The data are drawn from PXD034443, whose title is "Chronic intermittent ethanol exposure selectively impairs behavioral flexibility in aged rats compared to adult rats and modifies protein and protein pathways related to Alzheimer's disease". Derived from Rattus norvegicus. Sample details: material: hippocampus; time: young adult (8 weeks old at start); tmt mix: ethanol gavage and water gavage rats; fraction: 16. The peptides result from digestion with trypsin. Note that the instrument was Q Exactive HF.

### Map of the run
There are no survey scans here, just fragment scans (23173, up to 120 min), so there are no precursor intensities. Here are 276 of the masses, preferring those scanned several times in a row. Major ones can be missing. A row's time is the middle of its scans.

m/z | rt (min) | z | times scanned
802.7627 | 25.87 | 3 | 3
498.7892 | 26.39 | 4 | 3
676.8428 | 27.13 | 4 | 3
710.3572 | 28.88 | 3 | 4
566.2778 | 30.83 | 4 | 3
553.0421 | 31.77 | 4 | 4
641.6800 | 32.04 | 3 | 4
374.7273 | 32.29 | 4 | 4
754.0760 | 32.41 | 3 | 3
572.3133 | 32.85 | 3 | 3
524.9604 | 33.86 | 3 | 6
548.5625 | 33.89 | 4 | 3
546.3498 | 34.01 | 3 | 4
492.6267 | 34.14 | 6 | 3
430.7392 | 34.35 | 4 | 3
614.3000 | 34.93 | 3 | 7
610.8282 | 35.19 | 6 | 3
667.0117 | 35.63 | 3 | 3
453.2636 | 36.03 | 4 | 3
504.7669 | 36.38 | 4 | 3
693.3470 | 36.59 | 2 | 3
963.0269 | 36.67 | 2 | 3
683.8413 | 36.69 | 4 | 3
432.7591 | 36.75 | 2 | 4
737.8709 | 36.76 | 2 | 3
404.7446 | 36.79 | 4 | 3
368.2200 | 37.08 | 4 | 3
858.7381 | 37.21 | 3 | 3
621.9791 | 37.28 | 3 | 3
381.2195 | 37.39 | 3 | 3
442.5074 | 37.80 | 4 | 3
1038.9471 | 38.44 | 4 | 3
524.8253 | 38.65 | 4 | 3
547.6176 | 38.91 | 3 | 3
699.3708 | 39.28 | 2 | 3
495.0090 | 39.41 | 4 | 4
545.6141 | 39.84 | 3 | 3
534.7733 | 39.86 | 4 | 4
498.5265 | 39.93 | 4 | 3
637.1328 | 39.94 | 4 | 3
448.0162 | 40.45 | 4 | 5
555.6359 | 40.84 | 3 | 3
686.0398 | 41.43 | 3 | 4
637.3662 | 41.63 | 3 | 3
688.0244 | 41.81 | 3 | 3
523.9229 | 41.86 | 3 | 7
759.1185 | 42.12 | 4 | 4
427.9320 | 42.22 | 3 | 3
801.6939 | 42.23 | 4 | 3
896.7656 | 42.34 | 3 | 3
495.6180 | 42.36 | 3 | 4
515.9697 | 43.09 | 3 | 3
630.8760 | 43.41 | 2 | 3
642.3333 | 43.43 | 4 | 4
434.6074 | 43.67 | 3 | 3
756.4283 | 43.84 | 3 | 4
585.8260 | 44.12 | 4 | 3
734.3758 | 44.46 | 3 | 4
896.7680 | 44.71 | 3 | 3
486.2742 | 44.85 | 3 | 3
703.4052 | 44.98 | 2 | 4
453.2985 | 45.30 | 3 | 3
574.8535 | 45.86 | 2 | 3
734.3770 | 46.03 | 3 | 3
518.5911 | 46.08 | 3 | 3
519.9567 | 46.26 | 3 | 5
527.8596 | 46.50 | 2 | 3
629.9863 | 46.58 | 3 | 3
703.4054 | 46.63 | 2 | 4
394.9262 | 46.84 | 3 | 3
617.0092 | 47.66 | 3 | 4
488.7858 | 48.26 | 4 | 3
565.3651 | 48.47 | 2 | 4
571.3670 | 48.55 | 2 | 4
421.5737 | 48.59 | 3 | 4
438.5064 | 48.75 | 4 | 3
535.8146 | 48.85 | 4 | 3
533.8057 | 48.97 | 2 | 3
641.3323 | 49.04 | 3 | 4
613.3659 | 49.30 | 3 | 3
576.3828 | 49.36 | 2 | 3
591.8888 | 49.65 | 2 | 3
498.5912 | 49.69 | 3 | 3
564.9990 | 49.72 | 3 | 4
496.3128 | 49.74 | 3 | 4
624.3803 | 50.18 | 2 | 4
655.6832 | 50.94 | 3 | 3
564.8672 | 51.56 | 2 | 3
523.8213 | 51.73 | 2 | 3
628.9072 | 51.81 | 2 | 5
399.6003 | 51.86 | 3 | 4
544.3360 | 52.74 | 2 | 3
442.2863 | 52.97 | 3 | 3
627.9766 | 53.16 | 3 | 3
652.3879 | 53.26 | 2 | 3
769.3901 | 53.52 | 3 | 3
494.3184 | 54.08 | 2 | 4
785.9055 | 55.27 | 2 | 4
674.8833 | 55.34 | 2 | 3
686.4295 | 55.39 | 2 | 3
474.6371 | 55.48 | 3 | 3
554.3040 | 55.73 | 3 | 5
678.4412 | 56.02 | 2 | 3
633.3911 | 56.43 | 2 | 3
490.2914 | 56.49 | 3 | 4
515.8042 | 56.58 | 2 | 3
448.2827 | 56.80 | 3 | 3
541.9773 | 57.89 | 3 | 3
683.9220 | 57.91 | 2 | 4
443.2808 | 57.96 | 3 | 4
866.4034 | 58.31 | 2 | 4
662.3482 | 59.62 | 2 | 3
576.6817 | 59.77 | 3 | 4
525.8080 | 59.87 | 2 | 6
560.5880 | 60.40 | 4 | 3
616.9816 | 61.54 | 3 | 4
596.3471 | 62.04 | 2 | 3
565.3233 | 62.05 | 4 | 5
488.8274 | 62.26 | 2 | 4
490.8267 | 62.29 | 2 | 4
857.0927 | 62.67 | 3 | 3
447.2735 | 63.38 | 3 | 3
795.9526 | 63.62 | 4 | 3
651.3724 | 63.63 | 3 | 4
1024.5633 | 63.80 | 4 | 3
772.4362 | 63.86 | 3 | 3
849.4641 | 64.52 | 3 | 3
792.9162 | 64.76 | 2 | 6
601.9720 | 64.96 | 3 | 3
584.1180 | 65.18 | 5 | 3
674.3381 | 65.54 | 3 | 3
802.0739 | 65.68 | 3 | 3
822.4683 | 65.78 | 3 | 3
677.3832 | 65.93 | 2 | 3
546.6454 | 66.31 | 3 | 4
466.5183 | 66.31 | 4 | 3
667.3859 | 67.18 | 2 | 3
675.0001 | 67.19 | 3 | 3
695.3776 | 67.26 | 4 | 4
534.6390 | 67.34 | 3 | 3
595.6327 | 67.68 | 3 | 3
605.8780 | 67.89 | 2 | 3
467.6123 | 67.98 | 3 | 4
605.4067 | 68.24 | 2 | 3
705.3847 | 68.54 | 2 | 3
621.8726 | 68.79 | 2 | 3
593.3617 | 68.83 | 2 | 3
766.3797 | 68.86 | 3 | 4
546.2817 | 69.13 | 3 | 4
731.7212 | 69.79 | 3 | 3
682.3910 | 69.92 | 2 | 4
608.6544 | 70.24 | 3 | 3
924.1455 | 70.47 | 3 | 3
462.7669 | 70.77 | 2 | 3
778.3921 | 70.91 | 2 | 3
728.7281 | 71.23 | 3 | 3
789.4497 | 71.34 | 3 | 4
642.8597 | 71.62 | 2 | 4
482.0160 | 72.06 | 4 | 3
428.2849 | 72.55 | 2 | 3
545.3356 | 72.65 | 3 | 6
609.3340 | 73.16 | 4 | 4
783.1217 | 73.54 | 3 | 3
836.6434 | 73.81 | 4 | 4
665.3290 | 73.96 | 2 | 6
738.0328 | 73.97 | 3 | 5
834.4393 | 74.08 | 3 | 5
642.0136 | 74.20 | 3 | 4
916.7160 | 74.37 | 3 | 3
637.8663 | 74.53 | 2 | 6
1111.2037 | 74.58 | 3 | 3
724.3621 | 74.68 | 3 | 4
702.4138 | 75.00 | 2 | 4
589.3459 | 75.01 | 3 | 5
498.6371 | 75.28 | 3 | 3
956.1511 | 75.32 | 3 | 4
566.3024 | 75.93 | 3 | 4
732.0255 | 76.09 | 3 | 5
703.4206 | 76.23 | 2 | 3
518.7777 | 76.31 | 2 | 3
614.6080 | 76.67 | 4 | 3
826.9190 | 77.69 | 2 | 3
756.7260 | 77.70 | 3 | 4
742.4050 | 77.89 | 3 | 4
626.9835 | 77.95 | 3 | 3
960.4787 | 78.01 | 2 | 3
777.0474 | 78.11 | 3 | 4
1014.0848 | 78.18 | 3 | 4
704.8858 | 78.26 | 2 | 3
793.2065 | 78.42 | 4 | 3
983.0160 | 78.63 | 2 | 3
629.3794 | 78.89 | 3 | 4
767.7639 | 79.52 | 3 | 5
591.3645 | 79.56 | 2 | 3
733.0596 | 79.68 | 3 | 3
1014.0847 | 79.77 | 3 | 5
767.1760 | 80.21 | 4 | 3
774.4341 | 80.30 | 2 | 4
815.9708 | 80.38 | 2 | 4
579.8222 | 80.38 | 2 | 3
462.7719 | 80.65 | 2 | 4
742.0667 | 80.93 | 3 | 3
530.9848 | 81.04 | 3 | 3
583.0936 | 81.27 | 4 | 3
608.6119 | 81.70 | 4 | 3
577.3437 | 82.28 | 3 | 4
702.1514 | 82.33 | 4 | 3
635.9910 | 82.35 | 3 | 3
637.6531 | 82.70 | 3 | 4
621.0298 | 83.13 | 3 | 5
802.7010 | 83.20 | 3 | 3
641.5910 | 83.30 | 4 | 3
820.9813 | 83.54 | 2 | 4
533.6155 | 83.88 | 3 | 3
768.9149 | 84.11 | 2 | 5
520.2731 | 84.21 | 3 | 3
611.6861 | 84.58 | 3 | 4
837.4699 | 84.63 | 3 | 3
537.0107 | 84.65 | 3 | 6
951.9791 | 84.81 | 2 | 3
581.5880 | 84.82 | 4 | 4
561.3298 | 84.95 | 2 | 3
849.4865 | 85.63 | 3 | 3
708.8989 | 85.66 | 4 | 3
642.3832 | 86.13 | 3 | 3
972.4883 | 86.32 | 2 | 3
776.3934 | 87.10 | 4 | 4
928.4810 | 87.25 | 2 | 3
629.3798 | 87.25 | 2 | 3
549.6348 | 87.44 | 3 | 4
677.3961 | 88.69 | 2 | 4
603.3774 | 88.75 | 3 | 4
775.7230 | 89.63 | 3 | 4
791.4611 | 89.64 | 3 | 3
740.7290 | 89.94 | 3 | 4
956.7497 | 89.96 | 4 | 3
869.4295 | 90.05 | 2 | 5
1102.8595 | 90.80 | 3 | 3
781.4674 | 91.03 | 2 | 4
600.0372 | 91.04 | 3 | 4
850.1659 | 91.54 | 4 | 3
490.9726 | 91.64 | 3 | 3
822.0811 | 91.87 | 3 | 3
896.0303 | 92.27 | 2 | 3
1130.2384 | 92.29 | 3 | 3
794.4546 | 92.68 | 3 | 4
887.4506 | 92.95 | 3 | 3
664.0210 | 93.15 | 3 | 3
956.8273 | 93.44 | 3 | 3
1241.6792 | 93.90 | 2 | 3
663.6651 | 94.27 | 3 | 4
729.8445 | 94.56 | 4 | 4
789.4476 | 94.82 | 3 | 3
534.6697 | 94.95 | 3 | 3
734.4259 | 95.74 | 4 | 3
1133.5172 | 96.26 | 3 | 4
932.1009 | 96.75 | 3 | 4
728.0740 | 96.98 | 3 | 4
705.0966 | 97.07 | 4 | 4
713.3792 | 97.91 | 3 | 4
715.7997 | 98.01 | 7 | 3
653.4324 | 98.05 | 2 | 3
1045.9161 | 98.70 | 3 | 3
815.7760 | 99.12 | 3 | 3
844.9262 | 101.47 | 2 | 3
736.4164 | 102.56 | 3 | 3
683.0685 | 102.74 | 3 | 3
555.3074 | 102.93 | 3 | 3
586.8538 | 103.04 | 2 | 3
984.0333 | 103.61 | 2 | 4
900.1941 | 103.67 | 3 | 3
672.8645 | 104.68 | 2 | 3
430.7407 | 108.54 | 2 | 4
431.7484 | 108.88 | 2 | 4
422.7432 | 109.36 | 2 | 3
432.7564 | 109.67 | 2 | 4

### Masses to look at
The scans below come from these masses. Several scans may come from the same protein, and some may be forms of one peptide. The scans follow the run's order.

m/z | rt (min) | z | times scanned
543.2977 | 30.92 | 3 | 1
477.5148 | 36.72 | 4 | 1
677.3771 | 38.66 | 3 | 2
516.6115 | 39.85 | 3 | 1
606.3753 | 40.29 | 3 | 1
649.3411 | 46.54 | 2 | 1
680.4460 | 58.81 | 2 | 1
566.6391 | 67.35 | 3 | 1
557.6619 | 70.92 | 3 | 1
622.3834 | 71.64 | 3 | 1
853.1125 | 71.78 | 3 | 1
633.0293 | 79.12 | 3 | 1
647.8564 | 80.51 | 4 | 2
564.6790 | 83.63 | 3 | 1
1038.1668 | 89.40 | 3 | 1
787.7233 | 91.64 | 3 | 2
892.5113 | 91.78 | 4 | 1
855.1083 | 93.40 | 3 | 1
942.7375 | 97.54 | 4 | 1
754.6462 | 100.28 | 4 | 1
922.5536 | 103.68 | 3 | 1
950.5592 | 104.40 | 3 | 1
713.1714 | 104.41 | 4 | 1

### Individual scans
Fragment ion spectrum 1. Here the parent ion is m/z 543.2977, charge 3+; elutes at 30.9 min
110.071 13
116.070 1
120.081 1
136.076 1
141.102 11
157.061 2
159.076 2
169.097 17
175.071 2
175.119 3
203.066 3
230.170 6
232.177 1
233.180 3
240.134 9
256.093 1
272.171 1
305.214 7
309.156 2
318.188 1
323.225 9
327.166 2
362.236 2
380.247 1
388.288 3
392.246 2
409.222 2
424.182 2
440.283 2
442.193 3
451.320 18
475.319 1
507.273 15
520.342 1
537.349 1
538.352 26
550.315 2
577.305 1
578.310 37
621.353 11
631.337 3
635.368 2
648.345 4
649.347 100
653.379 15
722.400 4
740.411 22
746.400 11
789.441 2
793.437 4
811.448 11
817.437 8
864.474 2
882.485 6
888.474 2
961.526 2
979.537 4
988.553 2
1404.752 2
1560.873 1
Best match: (tmtpro)-SDAAPAASDSK(tmtpro) - 99%
Protein: Brain acid soluble protein 1 (Basp1, Q05175)
Annotated peaks: 649.347: b_4+ | 578.310: b_3+ | 538.352: y_2+ | 740.411: y_4+ | 451.320: y_1+ | 169.097: internal AP | 507.273: b_2+ | 653.379: y_3+ | 141.102: internal AP-CO | 811.448: y_5+ | 746.400: b_5+ | 621.353: a_4+ | 240.134: internal AAP | 817.437: b_6+ | 305.214: cleaved tag | 882.485: y_6+ | 722.400: y_4-H2O+ | 793.437: y_5-H2O+ | 979.537: y_7+ | 442.193: internal PAASD | 203.066: internal SD | 631.337: b_4-H2O+ | 635.368: y_3-H2O+ | 175.071: internal SD-CO | 550.315: a_3+ | 864.474: y_6-H2O+ | 888.474: b_7+ | 961.526: y_7-H2O+ | 327.166: internal PAAS | 159.076: internal AS | 789.441: a_6+ | 392.246: b_1+ | 318.188: y_3-H2O++ | 520.342: y_2-H2O+

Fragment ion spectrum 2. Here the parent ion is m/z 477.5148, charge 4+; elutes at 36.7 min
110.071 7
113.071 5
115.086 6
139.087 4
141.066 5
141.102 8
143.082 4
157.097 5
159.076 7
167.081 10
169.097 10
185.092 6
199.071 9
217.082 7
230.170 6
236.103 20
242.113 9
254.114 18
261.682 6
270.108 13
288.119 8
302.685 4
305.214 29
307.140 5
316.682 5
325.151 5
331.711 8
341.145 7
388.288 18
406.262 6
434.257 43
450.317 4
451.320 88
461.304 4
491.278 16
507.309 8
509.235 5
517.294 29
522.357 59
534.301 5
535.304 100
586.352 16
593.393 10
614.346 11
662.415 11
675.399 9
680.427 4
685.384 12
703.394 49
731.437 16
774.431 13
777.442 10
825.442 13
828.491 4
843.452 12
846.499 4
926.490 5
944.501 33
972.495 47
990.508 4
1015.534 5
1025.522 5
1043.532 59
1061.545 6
Best match: no reliable match

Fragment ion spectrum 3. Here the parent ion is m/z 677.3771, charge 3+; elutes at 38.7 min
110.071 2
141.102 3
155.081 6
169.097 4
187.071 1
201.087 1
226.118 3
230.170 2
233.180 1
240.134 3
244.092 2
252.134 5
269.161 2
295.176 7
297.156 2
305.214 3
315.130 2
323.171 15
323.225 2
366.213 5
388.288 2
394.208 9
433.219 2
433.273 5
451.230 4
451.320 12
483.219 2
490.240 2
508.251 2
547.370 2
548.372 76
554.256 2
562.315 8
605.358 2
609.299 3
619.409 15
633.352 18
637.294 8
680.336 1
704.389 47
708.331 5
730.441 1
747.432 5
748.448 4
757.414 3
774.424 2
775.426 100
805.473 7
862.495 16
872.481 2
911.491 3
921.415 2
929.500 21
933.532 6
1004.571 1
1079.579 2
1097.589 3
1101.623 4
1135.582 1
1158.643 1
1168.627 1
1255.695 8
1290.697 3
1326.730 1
Best match: (tmtpro)-QEAAAPGPAAGGEAPK(tmtpro) - 99%
Protein: Brain acid soluble protein 1 (Basp1, Q05175)
Annotated peaks: 775.426: b_5+ | 548.372: y_2+ | 704.389: b_4+ | 929.500: b_7+ | 633.352: b_3+ | 862.495: y_6+ | 619.409: y_3+ | 323.171: internal APGP | 451.320: y_1+ | 394.208: internal PGPAA | 1255.695: y_11+ | 562.315: b_2+ | 805.473: y_5+ | 155.081: internal PG | 933.532: y_7+ | 747.432: a_5+ | 366.213: y_4-NH3++ | 252.134: internal PGP | 433.273: b_1+ | 169.097: internal AP | 1101.623: y_9+ | 748.448: y_4+ | 451.230: internal PGPAAG | 240.134: internal AAP | 305.214: cleaved tag | 141.102: internal AP-CO | 1097.589: b_9+ | 226.118: internal APG | 757.414: b_5-H2O+ | 911.491: b_7-H2O+ | 297.156: internal AAPG | 315.130: internal AGGE | 483.219: internal PAAGGE | 1079.579: b_9-H2O+ | 244.092: internal GGE | 872.481: b_6+ | 605.358: a_3+ | 1158.643: y_10+ | 1004.571: y_8+ | 187.071: internal GE | 730.441: y_4-H2O+ | 201.087: internal EA | 1168.627: b_10+ | 1326.730: y_12+

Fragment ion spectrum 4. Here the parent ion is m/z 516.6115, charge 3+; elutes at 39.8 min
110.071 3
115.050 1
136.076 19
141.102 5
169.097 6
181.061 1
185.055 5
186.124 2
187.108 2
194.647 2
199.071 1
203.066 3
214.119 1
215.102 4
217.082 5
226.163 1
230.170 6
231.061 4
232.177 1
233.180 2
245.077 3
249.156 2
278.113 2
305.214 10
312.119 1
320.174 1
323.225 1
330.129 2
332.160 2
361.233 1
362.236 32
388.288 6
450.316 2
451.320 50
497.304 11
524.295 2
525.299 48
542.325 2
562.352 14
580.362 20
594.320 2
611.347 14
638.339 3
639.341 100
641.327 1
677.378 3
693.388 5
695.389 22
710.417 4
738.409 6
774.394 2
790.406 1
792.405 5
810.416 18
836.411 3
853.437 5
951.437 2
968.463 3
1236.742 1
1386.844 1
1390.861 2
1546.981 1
Best match: (tmtpro)-GYNVN(deam)DEK(tmtpro) - 99%
Protein: Brain acid soluble protein 1 (Basp1, Q05175)
Annotated peaks: 639.341: b_3+ | 451.320: y_1+ | 525.299: b_2+ | 362.236: b_1+ | 695.389: y_3+ | 580.362: y_2+ | 136.076: imm. Y | 810.416: y_4+ | 562.352: y_2-H2O+ | 611.347: a_3+ | 497.304: a_2+ | 305.214: cleaved tag | 738.409: b_4+ | 792.405: y_4-H2O+ | 217.082: internal DE-CO | 853.437: b_5+ | 231.061: internal N(deam)D | 710.417: a_4+ | 215.102: internal VN(deam) | 245.077: internal DE | 836.411: b_5-NH3+ | 203.066: internal N(deam)D-CO | 968.463: b_6+ | 677.378: y_3-H2O+ | 951.437: b_6-NH3+ | 330.129: internal VN(deam)D | 186.124: internal NV-CO | 187.108: internal VN(deam)-CO | 278.113: internal YN | 226.163: y_1++ | 214.119: internal NV

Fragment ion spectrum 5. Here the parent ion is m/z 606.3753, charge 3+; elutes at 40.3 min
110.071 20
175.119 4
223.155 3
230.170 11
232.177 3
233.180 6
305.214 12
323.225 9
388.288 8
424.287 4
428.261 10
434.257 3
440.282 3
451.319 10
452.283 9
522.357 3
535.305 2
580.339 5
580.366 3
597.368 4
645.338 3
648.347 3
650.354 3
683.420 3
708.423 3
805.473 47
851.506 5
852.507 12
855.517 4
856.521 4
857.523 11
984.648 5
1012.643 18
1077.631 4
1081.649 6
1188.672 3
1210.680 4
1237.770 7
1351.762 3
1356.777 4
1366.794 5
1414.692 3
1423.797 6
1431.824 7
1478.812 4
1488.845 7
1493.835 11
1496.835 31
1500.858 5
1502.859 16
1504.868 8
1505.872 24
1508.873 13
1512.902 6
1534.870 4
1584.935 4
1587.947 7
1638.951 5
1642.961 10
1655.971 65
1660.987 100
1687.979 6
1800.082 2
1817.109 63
Best match: (tmtpro)-FQK(tmtpro)PQEK(tmtpro) - 99%
Protein: Basement membrane-specific heparan sulfate proteoglycan core protein (Lama1, D4A409)
Annotated peaks: 1817.109: p+ | 805.473: y_4+ | 1012.643: b_3+ | 305.214: cleaved tag | 451.319: y_1+ | 452.283: b_1+ | 984.648: a_3+ | 1366.794: b_6+ | 580.339: b_2+ | 424.287: a_1+ | 683.420: y_6++ | 708.423: y_3+ | 580.366: y_2+

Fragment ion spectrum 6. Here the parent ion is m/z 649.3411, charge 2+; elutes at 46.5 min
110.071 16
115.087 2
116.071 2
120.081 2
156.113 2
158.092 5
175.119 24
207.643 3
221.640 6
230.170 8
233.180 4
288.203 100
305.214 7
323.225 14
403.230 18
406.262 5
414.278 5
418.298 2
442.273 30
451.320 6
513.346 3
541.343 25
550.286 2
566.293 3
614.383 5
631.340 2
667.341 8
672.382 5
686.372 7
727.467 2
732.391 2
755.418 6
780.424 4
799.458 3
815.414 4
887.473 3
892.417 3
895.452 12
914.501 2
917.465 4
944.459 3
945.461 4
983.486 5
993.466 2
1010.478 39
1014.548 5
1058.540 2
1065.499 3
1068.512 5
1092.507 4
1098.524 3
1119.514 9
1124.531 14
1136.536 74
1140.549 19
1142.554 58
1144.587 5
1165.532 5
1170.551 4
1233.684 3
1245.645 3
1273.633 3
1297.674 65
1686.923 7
Best match: (tmtpro)-TC(cam)TLDDLR - 99%
Protein: Vacuolar protein sorting 13 homolog C (Vps13c, A0A8I5ZMR7)
Annotated peaks: 288.203: y_2+ | 1297.674: p+ | 1010.478: b_6+ | 175.119: y_1+ | 403.230: y_3+ | 895.452: b_5+ | 667.341: b_3+ | 305.214: cleaved tag | 158.092: y_1-NH3+ | 406.262: b_1+ | 780.424: b_4+ | 892.417: y_7+ | 566.293: b_2+ | 732.391: y_6+ | 631.340: y_5+

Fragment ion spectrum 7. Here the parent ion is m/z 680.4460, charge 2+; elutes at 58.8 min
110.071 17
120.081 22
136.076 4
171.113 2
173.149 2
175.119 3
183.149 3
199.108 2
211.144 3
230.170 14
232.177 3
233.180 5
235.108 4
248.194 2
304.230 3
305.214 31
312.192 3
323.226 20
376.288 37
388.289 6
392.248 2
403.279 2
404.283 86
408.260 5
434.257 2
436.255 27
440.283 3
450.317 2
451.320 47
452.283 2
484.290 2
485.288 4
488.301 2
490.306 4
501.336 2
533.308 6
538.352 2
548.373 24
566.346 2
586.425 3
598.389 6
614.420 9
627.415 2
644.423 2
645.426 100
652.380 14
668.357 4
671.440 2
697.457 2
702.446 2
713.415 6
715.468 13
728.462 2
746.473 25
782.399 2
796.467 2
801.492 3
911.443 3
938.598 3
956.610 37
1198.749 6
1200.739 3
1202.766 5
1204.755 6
Best match: (tmtpro)-VPITPPK(tmtpro) - 99%
Protein: BBSome complex member BBS2 (Bbs2, Q99MH9)
Annotated peaks: 645.426: y_3+ | 404.283: b_1+ | 451.320: y_1+ | 376.288: a_1+ | 956.610: y_6+ | 305.214: cleaved tag | 746.473: y_4+ | 548.373: y_2+ | 715.468: b_4+ | 614.420: b_3+ | 586.425: a_3+ | 183.149: internal PI-CO | 938.598: y_6-H2O+ | 312.192: internal PIT | 211.144: internal PI | 728.462: y_4-H2O+ | 627.415: y_3-H2O+ | 501.336: b_2+ | 697.457: b_4-H2O+ | 199.108: internal TP | 671.440: p-H2O++ | 171.113: internal TP-CO

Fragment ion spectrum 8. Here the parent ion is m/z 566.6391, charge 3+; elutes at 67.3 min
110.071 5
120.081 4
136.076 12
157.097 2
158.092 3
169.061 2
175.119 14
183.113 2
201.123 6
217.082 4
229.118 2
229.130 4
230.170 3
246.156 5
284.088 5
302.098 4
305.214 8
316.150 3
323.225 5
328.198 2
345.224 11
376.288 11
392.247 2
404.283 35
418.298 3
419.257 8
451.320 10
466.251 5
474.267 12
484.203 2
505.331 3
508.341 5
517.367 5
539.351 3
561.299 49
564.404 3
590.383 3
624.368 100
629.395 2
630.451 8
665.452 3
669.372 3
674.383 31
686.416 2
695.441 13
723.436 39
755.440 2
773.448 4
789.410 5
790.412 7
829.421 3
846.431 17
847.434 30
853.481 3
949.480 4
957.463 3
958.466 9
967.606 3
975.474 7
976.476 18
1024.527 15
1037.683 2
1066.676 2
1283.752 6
Best match: (tmtpro)-VYGVEGDLSEVAR - 99%
Protein: Diphosphomevalonate decarboxylase (Mvd, Q62967)
Annotated peaks: 624.368: b_3+ | 561.299: y_5+ | 723.436: b_4+ | 404.283: b_1+ | 674.383: y_6+ | 846.431: y_8+ | 1024.527: b_7+ | 175.119: y_1+ | 695.441: a_4+ | 474.267: y_4+ | 136.076: imm. Y | 345.224: y_3+ | 376.288: a_1+ | 305.214: cleaved tag | 975.474: y_9+ | 201.123: internal LS | 284.088: internal EGD-H2O | 789.410: y_7+ | 246.156: y_2+ | 217.082: internal SE | 229.130: y_2-NH3+ | 302.098: internal EGD | 158.092: y_1-NH3+ | 957.463: y_9-H2O+ | 316.150: internal DLS | 539.351: a_2+ | 229.118: internal VE | 328.198: y_3-NH3+ | 183.113: internal LS-H2O | 157.097: internal GV

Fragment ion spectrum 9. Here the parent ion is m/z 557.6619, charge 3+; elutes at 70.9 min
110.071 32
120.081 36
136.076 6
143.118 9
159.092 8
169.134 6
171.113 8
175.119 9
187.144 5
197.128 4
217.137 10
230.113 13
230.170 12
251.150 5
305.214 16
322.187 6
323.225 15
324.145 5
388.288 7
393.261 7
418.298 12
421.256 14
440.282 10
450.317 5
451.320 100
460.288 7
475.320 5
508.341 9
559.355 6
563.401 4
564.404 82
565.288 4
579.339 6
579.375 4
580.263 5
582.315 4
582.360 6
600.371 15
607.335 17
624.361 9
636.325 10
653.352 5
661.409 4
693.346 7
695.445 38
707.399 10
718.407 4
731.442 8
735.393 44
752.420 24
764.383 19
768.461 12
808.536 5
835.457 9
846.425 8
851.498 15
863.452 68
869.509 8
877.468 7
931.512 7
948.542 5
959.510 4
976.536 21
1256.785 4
Best match: VALHWQQLMLK(tmtpro) - 99%
Protein: Kalirin (Kalrn, P97924)
Annotated peaks: 451.320: y_1+ | 564.404: y_2+ | 863.452: b_7+ | 735.393: b_6+ | 695.445: y_3+ | 110.071: imm. H | 976.536: b_8+ | 607.335: b_5+ | 305.214: cleaved tag | 421.256: b_4+ | 707.399: a_6+ | 143.118: a_2+ | 835.457: a_7+ | 171.113: b_2+ | 846.425: b_7-NH3+ | 159.092: imm. W | 460.288: y_5-NH3++ | 393.261: a_4+ | 322.187: internal ALH | 579.339: a_5+ | 808.536: y_4+ | 580.263: internal HWQQ | 251.150: internal LH | 948.542: a_8+ | 324.145: internal HW | 565.288: internal LHWQ | 959.510: b_8-NH3+

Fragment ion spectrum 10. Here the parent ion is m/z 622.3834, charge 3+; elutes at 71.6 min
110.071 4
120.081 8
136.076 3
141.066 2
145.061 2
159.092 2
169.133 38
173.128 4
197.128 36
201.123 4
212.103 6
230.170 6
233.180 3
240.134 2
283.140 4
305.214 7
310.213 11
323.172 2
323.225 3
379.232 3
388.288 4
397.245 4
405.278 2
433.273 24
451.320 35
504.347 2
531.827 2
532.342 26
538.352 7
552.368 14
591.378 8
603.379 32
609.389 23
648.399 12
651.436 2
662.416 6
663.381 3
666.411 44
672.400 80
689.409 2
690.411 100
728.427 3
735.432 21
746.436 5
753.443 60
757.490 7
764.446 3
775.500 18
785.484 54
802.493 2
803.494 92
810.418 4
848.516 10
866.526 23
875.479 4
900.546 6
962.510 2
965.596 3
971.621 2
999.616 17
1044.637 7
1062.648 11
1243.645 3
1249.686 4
Best match: (tmtpro)-QVASIPVLSGGTK(tmtpro) - 99%
Protein: Vacuolar protein sorting 13 homolog C (Vps13c, A0A8I5ZMR7)
Annotated peaks: 690.411: b_4+ | 803.494: b_5+ | 672.400: b_4-H2O+ | 753.443: y_5+ | 785.484: b_5-H2O+ | 666.411: y_4+ | 169.133: internal PV-CO | 197.128: internal PV | 451.320: y_1+ | 603.379: b_3+ | 532.342: b_2+ | 433.273: b_1+ | 866.526: y_6+ | 609.389: y_3+ | 735.432: y_5-H2O+ | 775.500: a_5+ | 999.616: b_7+ | 552.368: y_2+ | 648.399: y_4-H2O+ | 310.213: internal IPV | 1062.648: y_8+ | 848.516: y_6-H2O+ | 591.378: y_3-H2O+ | 1044.637: y_8-H2O+ | 305.214: cleaved tag | 662.416: a_4+ | 900.546: b_6+ | 173.128: internal SI-CO | 201.123: internal SI | 397.245: internal SIPV | 965.596: y_7+ | 504.347: a_2+ | 145.061: internal SG | 971.621: a_7+ | 531.827: y_8++ | 405.278: a_1+

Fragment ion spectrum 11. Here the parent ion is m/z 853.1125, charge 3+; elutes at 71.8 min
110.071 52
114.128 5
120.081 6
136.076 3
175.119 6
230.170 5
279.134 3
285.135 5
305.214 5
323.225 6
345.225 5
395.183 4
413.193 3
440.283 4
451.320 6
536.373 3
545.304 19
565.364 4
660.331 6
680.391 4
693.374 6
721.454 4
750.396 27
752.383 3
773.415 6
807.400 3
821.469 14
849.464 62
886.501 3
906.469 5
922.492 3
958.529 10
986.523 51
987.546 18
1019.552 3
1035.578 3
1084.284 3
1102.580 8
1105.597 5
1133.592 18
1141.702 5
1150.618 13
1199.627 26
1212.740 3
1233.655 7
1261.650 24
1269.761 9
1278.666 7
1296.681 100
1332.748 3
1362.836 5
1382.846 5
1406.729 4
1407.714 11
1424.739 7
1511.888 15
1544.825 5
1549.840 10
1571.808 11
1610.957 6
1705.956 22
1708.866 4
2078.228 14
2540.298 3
Best match: (tmtpro)-GTTEGVHFQPPDTLLDAEAVR - 99%
Protein: Basement membrane-specific heparan sulfate proteoglycan core protein (Lama1, D4A409)
Annotated peaks: 1296.681: y_12+ | 849.464: b_6+ | 110.071: imm. H | 986.523: b_7+ | 750.396: b_5+ | 1199.627: y_11+ | 1261.650: b_9+ | 545.304: y_5+ | 987.546: y_9+ | 1133.592: b_8+ | 821.469: a_6+ | 1407.714: y_13-NH3+ | 1571.808: y_14+ | 958.529: a_7+ | 1102.580: y_10+ | 1424.739: y_13+ | 1278.666: y_12-H2O+ | 1233.655: a_9+ | 693.374: b_4+ | 773.415: y_7+ | 175.119: y_1+ | 660.331: y_6+ | 120.081: imm. F | 1105.597: a_8+ | 305.214: cleaved tag | 345.225: y_3+ | 285.135: internal HF | 1406.729: y_13-H2O+ | 1708.866: y_15+ | 886.501: y_8+ | 413.193: internal HFQ

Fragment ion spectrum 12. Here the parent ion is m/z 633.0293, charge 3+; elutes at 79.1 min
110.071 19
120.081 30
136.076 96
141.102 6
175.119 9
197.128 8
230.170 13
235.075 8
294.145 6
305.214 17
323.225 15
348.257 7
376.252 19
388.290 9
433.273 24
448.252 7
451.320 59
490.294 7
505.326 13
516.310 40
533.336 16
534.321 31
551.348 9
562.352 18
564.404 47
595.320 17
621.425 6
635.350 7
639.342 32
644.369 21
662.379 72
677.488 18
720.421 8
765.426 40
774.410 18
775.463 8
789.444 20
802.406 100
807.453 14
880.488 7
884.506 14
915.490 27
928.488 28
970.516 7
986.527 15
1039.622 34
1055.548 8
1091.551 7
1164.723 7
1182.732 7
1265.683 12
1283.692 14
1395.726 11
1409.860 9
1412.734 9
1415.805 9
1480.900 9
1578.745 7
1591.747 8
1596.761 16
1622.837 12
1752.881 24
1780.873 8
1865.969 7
Best match: (tmtpro)-GYGGYIASM(ox)ILK(tmtpro) - 99%
Protein: Inactive dipeptidyl peptidase 10 (Dpp10, Q6Q629)
Annotated peaks: 802.406: b_5+ | 136.076: imm. Y | 451.320: y_1+ | 564.404: y_2+ | 639.342: b_4+ | 915.490: b_6+ | 677.488: y_3+ | 774.410: a_5+ | 305.214: cleaved tag | 986.527: b_7+ | 1055.548: b_8-H2O+

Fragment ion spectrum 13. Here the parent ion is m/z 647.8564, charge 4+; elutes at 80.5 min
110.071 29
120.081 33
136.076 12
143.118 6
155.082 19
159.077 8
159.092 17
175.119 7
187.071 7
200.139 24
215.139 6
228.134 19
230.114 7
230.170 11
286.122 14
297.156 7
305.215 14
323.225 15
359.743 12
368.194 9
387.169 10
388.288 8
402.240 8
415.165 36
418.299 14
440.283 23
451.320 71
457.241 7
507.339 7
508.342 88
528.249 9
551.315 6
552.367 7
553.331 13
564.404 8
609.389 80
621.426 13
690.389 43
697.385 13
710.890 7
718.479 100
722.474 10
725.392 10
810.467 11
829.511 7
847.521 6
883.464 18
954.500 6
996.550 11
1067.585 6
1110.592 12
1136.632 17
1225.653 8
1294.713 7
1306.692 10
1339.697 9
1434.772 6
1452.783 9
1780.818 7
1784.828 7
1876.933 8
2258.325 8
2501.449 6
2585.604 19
Best match: (tmtpro)-NLSAAWYTQIPGMEITGK(tmtpro) - 90%
Protein: Vacuolar protein sorting 13 homolog C (Vps13c, A0A8I5ZMR7)
Annotated peaks: 508.342: y_2+ | 609.389: y_3+ | 451.320: y_1+ | 415.165: internal PGME | 1136.632: y_8+ | 159.092: imm. W | 305.215: cleaved tag | 286.122: internal PGM | 1110.592: b_7+ | 136.076: imm. Y | 722.474: y_4+ | 528.249: internal PGMEI | 1339.697: b_9+ | 1452.783: b_10+ | 230.114: internal SAA | 1294.713: p++ | 1434.772: b_10-H2O+

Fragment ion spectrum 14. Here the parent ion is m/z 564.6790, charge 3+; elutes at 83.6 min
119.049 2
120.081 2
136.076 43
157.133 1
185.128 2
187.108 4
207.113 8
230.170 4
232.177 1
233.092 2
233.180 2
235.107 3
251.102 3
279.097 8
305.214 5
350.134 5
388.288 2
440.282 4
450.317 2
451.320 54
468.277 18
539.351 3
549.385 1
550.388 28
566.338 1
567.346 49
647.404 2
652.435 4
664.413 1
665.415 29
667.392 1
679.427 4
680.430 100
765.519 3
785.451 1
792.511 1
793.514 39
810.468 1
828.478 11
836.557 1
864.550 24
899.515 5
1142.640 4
Best match: (tmtpro)-YVLLAYDVK(tmtpro) - 99%
Protein: Inactive dipeptidyl peptidase 10 (Dpp10, Q6Q629)
Annotated peaks: 680.430: b_3+ | 451.320: y_1+ | 567.346: b_2+ | 136.076: imm. Y | 793.514: b_4+ | 665.415: y_3+ | 550.388: y_2+ | 864.550: b_5+ | 468.277: b_1+ | 828.478: y_4+ | 279.097: internal YD | 207.113: internal AY-CO | 350.134: internal AYD | 899.515: y_5+ | 305.214: cleaved tag | 1142.640: b_7+ | 652.435: a_3+ | 440.282: a_1+ | 235.107: internal AY | 539.351: a_2+ | 251.102: internal YD-CO | 765.519: a_4+ | 647.404: y_3-H2O+ | 185.128: internal LA | 157.133: internal LA-CO | 836.557: a_5+ | 810.468: y_4-H2O+

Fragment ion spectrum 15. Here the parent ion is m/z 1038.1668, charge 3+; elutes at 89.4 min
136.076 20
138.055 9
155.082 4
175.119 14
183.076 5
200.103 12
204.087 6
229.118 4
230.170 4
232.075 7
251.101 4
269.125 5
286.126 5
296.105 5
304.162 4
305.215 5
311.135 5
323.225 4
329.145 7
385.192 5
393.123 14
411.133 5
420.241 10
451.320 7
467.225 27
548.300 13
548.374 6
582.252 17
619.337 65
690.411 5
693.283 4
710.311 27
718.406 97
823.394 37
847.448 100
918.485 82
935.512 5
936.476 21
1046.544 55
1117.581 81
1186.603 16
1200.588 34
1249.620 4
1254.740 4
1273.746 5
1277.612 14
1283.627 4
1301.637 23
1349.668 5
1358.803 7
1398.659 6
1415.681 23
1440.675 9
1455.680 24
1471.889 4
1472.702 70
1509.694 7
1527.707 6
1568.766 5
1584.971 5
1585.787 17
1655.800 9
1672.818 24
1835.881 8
Best match: (tmtpro)-DQAVEAQAC(cam)YSLGNTYTLLQDYER - 99%
Protein: G-protein-signaling modulator 1 (Gpsm1, Q9R080)
Annotated peaks: 847.448: b_5+ | 718.406: b_4+ | 918.485: b_6+ | 1117.581: b_8+ | 1472.702: y_12+ | 619.337: b_3+ | 1046.544: b_7+ | 823.394: y_6+ | 1200.588: y_9+ | 467.225: y_3+ | 710.311: y_5+ | 1455.680: y_12-NH3+ | 1672.818: y_14+ | 1415.681: y_11+ | 1301.637: y_10+ | 936.476: y_7+ | 136.076: imm. Y | 1585.787: y_13+ | 582.252: y_4+ | 175.119: y_1+ | 1277.612: b_9+ | 393.123: internal C(cam)YS-H2O | 548.300: b_2+ | 200.103: internal QA | 420.241: b_1+ | 1440.675: b_10+ | 1655.800: y_14-NH3+ | 1835.881: y_15+ | 1509.694: b_11-H2O+ | 232.075: internal AC(cam) | 329.145: internal EAQ | 1398.659: y_11-NH3+ | 1527.707: b_11+ | 1568.766: y_13-NH3+ | 311.135: internal EAQ-H2O | 690.411: a_4+ | 411.133: internal C(cam)YS | 305.215: cleaved tag | 304.162: y_2+ | 1249.620: a_9+ | 693.283: y_5-NH3+ | 229.118: internal VE | 251.101: internal YS | 1283.627: y_10-H2O+

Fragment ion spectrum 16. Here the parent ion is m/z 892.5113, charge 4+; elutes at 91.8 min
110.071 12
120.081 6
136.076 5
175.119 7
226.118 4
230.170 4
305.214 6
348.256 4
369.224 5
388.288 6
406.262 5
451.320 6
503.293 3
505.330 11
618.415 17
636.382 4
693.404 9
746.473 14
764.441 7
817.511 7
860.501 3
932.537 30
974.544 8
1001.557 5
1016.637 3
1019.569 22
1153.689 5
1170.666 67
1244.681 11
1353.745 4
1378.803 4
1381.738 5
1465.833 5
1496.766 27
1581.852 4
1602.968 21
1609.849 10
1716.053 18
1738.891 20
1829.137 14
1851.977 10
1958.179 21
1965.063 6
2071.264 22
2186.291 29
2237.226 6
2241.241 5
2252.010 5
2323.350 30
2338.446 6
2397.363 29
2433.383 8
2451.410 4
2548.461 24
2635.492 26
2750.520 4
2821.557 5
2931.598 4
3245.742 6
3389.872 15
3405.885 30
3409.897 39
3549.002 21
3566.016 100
Best match: (tmtpro)-TVLQADSPQHDIEILK(tmtpro)PVNMLLSIQR - 99%
Protein: Vacuolar protein sorting 13 homolog C (Vps13c, A0A8I5ZMR7)
Annotated peaks: 1170.666: y_10+ | 932.537: b_6+ | 2323.350: y_17+ | 2397.363: b_16+ | 2186.291: y_16+ | 1496.766: b_11+ | 2635.492: y_20+ | 2548.461: y_19+ | 1019.569: b_7+ | 2071.264: y_15+ | 1958.179: y_14+ | 1602.968: y_11+ | 1738.891: b_13+ | 1716.053: y_12+ | 618.415: b_3+ | 746.473: b_4+ | 1829.137: y_13+ | 110.071: imm. H | 505.330: b_2+ | 1244.681: b_9+ | 1851.977: b_14+ | 1609.849: b_12+ | 974.544: y_8+ | 2433.383: y_18-H2O+ | 817.511: b_5+ | 175.119: y_1+ | 1965.063: b_15+ | 305.214: cleaved tag | 1001.557: b_7-H2O+ | 2821.557: y_22+ | 1381.738: b_10+ | 406.262: b_1+ | 1353.745: a_10+ | 2750.520: y_21+ | 226.118: internal PQ | 2451.410: y_18+ | 1581.852: a_12+ | 2931.598: y_23-H2O+ | 503.293: y_4+ | 860.501: y_7+

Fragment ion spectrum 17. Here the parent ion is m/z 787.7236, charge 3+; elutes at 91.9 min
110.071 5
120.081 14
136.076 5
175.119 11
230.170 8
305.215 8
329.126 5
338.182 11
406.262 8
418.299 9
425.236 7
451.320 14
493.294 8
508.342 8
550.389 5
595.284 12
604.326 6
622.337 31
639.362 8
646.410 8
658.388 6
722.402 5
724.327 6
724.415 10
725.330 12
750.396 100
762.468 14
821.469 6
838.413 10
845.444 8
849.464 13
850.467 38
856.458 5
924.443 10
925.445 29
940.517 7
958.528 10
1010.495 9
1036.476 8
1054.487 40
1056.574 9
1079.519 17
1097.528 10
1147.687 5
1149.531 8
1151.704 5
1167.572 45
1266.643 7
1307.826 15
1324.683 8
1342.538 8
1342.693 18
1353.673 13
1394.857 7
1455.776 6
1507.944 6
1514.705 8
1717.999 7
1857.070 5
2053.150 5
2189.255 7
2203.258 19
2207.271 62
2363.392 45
Best match: (tmtpro)-TSEQVC(cam)SVLESLEQEYR - 99%
Protein: Kalirin (Kalrn, P97924)
Annotated peaks: 750.396: b_4+ | 622.337: b_3+ | 849.464: b_5+ | 595.284: y_4+ | 338.182: y_2+ | 175.119: y_1+ | 924.443: y_7+ | 406.262: b_1+ | 305.215: cleaved tag | 493.294: b_2+ | 724.327: y_5+ | 821.469: a_5+ | 604.326: b_3-H2O+ | 136.076: imm. Y | 722.402: a_4+

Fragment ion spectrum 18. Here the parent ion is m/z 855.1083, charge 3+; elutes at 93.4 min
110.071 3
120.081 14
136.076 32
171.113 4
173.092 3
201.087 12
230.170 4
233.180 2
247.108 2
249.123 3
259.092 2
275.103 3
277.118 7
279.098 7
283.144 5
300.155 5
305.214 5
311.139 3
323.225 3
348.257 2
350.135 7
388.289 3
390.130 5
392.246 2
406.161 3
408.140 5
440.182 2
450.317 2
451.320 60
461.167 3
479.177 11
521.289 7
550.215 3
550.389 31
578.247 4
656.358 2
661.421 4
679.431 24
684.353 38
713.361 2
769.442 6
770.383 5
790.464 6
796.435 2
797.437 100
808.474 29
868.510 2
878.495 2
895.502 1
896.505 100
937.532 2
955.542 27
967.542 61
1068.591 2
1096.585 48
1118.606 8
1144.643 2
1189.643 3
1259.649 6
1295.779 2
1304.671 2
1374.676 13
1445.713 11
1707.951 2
Best match: (tmtpro)-SEYIVAEYDAYFEEVK(tmtpro) - 99%
Protein: Kalirin (Kalrn, P97924)
Annotated peaks: 797.437: b_4+ | 896.505: b_5+ | 967.542: b_6+ | 451.320: y_1+ | 1096.585: b_7+ | 684.353: b_3+ | 136.076: imm. Y | 550.389: y_2+ | 808.474: y_4+ | 955.542: y_5+ | 679.431: y_3+ | 120.081: imm. F | 1374.676: b_9+ | 201.087: internal AE | 1445.713: b_10+ | 479.177: internal AEYD | 1118.606: y_6+ | 279.098: internal YD | 277.118: internal FE | 350.135: internal YDA | 521.289: b_2+ | 790.464: y_4-H2O+ | 1259.649: b_8+ | 769.442: a_4+ | 305.214: cleaved tag | 300.155: internal VAE | 283.144: internal YF-CO | 390.130: internal EYD-H2O | 408.140: internal EYD | 661.421: y_3-H2O+ | 171.113: internal VA | 406.161: internal FEE | 249.123: internal FE-CO | 1189.643: y_7+ | 311.139: internal YF | 173.092: internal AE-CO | 259.092: internal EE | 656.358: a_3+ | 1304.671: y_8+ | 868.510: a_5+ | 1068.591: a_7+ | 392.246: b_1+ | 937.532: y_5-H2O+ | 440.182: internal YFE | 878.495: b_5-H2O+

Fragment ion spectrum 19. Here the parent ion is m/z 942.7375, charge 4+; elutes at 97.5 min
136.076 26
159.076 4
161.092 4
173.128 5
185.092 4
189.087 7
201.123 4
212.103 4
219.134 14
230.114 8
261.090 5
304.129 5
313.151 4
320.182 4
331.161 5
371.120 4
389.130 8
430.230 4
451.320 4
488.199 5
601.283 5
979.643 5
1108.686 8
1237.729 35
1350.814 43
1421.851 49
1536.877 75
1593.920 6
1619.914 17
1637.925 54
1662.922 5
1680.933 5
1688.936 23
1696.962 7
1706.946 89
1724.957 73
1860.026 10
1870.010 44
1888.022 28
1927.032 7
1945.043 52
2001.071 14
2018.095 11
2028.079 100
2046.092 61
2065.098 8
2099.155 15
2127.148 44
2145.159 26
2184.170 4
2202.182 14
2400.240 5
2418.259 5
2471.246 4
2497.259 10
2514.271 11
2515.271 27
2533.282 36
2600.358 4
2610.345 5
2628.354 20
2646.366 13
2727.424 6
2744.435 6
Best match: (tmtpro)-LK(tmtpro)EEELADTSYGTVGTDDLVLMETTQTSL - 99%
Protein: Sodium/bile acid cotransporter 4 (Slc10a4, Q5PT56)
Annotated peaks: 2028.079: b_13-H2O+ | 1706.946: b_10-H2O+ | 1536.877: b_8+ | 1724.957: b_10+ | 2046.092: b_13+ | 1637.925: b_9+ | 1945.043: b_12+ | 1421.851: b_7+ | 1870.010: b_11-H2O+ | 2127.148: b_14-H2O+ | 1350.814: b_6+ | 2533.282: b_18+ | 1237.729: b_5+ | 1888.022: b_11+ | 2515.271: b_18-H2O+ | 136.076: imm. Y | 2145.159: b_14+ | 2628.354: b_19-H2O+ | 1619.914: b_9-H2O+ | 219.134: y_2+ | 2202.182: b_15+ | 2646.366: b_19+ | 2018.095: a_13+ | 1860.026: a_11+ | 389.130: internal GTDD | 230.114: internal TQ | 1108.686: b_4+ | 189.087: internal TS | 1927.032: b_12-H2O+ | 1696.962: a_10+ | 2727.424: b_20-H2O+ | 979.643: b_3+ | 331.161: internal TTQ | 261.090: internal ME | 2418.259: b_17+ | 2400.240: b_17-H2O+ | 320.182: y_3+ | 2184.170: b_15-H2O+ | 161.092: internal TS-CO | 201.123: y_2-H2O+ | 313.151: internal TTQ-H2O | 159.076: internal GT | 212.103: internal TQ-H2O | 430.230: y_4-H2O+

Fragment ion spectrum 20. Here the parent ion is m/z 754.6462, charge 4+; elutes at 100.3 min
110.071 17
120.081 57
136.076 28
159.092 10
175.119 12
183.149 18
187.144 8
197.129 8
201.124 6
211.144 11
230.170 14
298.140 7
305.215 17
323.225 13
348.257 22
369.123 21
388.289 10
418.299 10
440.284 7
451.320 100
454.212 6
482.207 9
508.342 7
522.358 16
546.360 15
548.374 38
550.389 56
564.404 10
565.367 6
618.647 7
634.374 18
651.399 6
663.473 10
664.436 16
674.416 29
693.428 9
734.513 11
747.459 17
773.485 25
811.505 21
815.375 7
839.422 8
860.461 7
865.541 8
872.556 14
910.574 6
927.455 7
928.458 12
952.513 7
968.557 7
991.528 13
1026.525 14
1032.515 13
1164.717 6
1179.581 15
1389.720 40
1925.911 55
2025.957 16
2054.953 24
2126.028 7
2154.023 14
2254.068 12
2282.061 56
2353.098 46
Best match: unknown

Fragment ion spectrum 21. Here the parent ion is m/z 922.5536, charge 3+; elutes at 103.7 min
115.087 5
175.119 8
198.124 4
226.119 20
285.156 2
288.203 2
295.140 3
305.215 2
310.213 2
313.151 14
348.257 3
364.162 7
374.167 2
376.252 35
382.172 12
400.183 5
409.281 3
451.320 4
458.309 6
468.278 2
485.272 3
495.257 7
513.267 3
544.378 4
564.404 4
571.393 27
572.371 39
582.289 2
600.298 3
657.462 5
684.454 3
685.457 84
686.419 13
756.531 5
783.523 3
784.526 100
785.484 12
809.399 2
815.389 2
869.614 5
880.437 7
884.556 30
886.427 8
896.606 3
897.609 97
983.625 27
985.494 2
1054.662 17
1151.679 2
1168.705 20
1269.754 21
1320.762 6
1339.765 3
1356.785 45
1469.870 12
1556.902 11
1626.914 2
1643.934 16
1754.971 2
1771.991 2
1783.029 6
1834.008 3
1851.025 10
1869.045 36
Best match: (tmtpro)-APVIVIPQSSLSTNAVVVDLGLIR - 99%
Protein: Vacuolar protein sorting 13 homolog C (Vps13c, A0A8I5ZMR7)
Annotated peaks: 784.526: b_5+ | 897.609: b_6+ | 685.457: b_4+ | 1356.785: y_13+ | 572.371: b_3+ | 1869.045: y_18+ | 376.252: b_1+ | 884.556: y_8+ | 571.393: y_5+ | 983.625: y_9+ | 1269.754: y_12+ | 1168.705: y_11+ | 226.119: internal PQ | 1054.662: y_10+ | 1643.934: y_16+ | 313.151: internal PQS | 686.419: y_6+ | 1469.870: y_14+ | 785.484: y_7+ | 1556.902: y_15+ | 1851.025: y_18-H2O+ | 175.119: y_1+ | 458.309: y_4+ | 1783.029: b_15+ | 400.183: internal PQSS | 756.531: a_5+ | 657.462: a_4+ | 869.614: a_6+ | 544.378: a_3+ | 198.124: internal PQ-CO | 348.257: a_1+ | 295.140: internal PQS-H2O | 513.267: internal PQSSL | 409.281: internal PVIV | 1339.765: y_13-NH3+ | 600.298: internal PQSSLS | 1771.991: y_17+ | 1626.914: y_16-NH3+ | 285.156: internal NAV | 310.213: internal PVI | 305.215: cleaved tag | 374.167: internal STNA | 1754.971: y_17-NH3+ | 1151.679: y_11-NH3+ | 288.203: y_2+

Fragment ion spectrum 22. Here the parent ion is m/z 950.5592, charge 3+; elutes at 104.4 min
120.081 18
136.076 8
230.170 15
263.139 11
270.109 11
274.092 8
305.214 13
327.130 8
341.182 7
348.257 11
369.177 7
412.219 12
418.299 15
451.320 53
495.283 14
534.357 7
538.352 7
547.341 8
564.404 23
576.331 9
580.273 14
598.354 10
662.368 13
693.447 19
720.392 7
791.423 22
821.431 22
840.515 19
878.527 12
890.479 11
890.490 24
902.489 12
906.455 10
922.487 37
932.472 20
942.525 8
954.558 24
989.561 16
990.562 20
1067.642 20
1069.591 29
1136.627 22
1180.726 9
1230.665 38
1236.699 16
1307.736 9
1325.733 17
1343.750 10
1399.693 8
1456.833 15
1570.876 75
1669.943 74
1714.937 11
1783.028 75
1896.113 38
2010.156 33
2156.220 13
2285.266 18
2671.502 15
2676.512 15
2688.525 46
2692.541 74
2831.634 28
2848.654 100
Best match: (tmtpro)-VEETRPVDIINVLLNFEIK(tmtpro) - 99%
Protein: Vacuolar protein sorting 13 homolog C (Vps13c, A0A8I5ZMR7)
Annotated peaks: 1783.028: b_13+ | 1570.876: b_11+ | 1669.943: b_12+ | 451.320: y_1+ | 1230.665: b_8+ | 1896.113: b_14+ | 2010.156: b_15+ | 954.558: y_5+ | 564.404: y_2+ | 1067.642: y_6+ | 840.515: y_4+ | 693.447: y_3+ | 120.081: imm. F | 1325.733: b_9-H2O+ | 1456.833: b_10+ | 305.214: cleaved tag | 662.368: b_3+ | 902.489: b_5-NH3+ | 1343.750: b_9+ | 1180.726: y_7+

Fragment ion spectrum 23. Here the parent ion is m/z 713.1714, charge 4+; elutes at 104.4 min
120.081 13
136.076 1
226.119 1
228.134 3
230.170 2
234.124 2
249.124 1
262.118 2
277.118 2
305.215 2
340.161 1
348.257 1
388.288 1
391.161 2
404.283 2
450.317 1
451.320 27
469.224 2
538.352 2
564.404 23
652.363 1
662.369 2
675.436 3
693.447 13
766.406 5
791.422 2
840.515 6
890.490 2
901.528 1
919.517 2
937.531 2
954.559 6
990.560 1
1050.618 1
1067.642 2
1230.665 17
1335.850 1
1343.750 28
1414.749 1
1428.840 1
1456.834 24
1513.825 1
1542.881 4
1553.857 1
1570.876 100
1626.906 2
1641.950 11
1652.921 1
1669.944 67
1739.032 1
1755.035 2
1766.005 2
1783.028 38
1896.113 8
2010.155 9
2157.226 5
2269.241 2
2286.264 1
Same neutral mass as scan 22, at another charge and at about the same time. The peaks in common include that scan's b_14+, b_15+, y_1+, y_2+, y_3+, y_4+, y_5+ and y_6+.
Best match: (tmtpro)-VEETRPVDIINVLLNFEIK(tmtpro) - 99%
Protein: Vacuolar protein sorting 13 homolog C (Vps13c, A0A8I5ZMR7)
Annotated peaks: 1570.876: b_11+ | 1669.944: b_12+ | 1783.028: b_13+ | 1343.750: b_9+ | 451.320: y_1+ | 1456.834: b_10+ | 564.404: y_2+ | 1230.665: b_8+ | 120.081: imm. F | 693.447: y_3+ | 1641.950: a_12+ | 2010.155: b_15+ | 1896.113: b_14+ | 954.559: y_5+ | 840.515: y_4+ | 2157.226: b_16+ | 1542.881: a_11+ | 228.134: internal IN | 675.436: y_3-H2O+ | 234.124: internal NF-CO | 2269.241: b_17-NH3+ | 391.161: internal NFE | 262.118: internal NF | 305.215: cleaved tag | 277.118: internal FE | 1067.642: y_6+ | 662.369: b_3+ | 1755.035: a_13+ | 919.517: b_5+ | 937.531: y_5-NH3+ | 404.283: b_1+ | 1766.005: b_13-NH3+ | 1428.840: a_10+ | 652.363: internal PVDIIN | 249.124: internal FE-CO | 1553.857: b_11-NH3+ | 1652.921: b_12-NH3+ | 1050.618: y_6-NH3+ | 2286.264: b_17+

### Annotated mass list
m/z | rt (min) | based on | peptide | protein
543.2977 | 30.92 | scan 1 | (tmtpro)-SDAAPAASDSK(tmtpro) | Basp1
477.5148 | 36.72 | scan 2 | unlabelled | -
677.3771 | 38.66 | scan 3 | (tmtpro)-QEAAAPGPAAGGEAPK(tmtpro) | Basp1
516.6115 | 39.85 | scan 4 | (tmtpro)-GYNVN(deam)DEK(tmtpro) | Basp1
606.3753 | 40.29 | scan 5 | (tmtpro)-FQK(tmtpro)PQEK(tmtpro) | Lama1
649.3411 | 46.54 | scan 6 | (tmtpro)-TC(cam)TLDDLR | Vps13c
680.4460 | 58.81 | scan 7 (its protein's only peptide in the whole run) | (tmtpro)-VPITPPK(tmtpro) | Bbs2 (rests on one peptide)
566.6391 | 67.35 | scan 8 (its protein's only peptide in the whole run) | (tmtpro)-VYGVEGDLSEVAR | Mvd (rests on one peptide)
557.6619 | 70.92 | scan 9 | VALHWQQLMLK(tmtpro) | Kalrn
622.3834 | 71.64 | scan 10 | (tmtpro)-QVASIPVLSGGTK(tmtpro) | Vps13c
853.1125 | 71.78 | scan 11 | (tmtpro)-GTTEGVHFQPPDTLLDAEAVR | Lama1
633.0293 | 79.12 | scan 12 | (tmtpro)-GYGGYIASM(ox)ILK(tmtpro) | Dpp10
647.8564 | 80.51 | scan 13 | (tmtpro)-NLSAAWYTQIPGMEITGK(tmtpro) | Vps13c
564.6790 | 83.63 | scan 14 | (tmtpro)-YVLLAYDVK(tmtpro) | Dpp10
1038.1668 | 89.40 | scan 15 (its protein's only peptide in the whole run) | (tmtpro)-DQAVEAQAC(cam)YSLGNTYTLLQDYER | Gpsm1 (rests on one peptide)
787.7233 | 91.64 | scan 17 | (tmtpro)-TSEQVC(cam)SVLESLEQEYR | Kalrn
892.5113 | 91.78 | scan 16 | (tmtpro)-TVLQADSPQHDIEILK(tmtpro)PVNMLLSIQR | Vps13c
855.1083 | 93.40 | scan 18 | (tmtpro)-SEYIVAEYDAYFEEVK(tmtpro) | Kalrn
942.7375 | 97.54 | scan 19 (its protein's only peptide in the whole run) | (tmtpro)-LK(tmtpro)EEELADTSYGTVGTDDLVLMETTQTSL | Slc10a4 (rests on one peptide)
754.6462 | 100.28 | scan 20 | unlabelled | -
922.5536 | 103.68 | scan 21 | (tmtpro)-APVIVIPQSSLSTNAVVVDLGLIR | Vps13c
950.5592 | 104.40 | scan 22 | (tmtpro)-VEETRPVDIINVLLNFEIK(tmtpro) | Vps13c
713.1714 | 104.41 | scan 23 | (tmtpro)-VEETRPVDIINVLLNFEIK(tmtpro) | Vps13c

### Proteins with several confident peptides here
- Scans 1, 3 and 4: 3 peptides of Brain acid soluble protein 1 (Basp1, Q05175). These scans cover residues 11-18, 107-122 and 158-168 of its 220 residues.
- Scans 5 and 11: 2 peptides of Basement membrane-specific heparan sulfate proteoglycan core protein (Lama1, D4A409). These scans cover residues 1196-1216 and 1744-1750 of its 3083 residues.
- Scans 6, 10, 13, 16, 21, 22 and 23: 6 peptides of Vacuolar protein sorting 13 homolog C (Vps13c, A0A8I5ZMR7). These scans cover residues 822-834, 1222-1245, 1389-1407, 1793-1836 and 1969-1976 of its 3718 residues.
- Scans 9, 17 and 18: 3 peptides of Kalirin (Kalrn, P97924). These scans cover residues 957-967, 984-1000 and 2000-2015 of its 2959 residues.
- Scans 12 and 14: 2 peptides of Inactive dipeptidyl peptidase 10 (Dpp10, Q6Q629). These scans cover residues 138-146 and 651-662 of its 796 residues.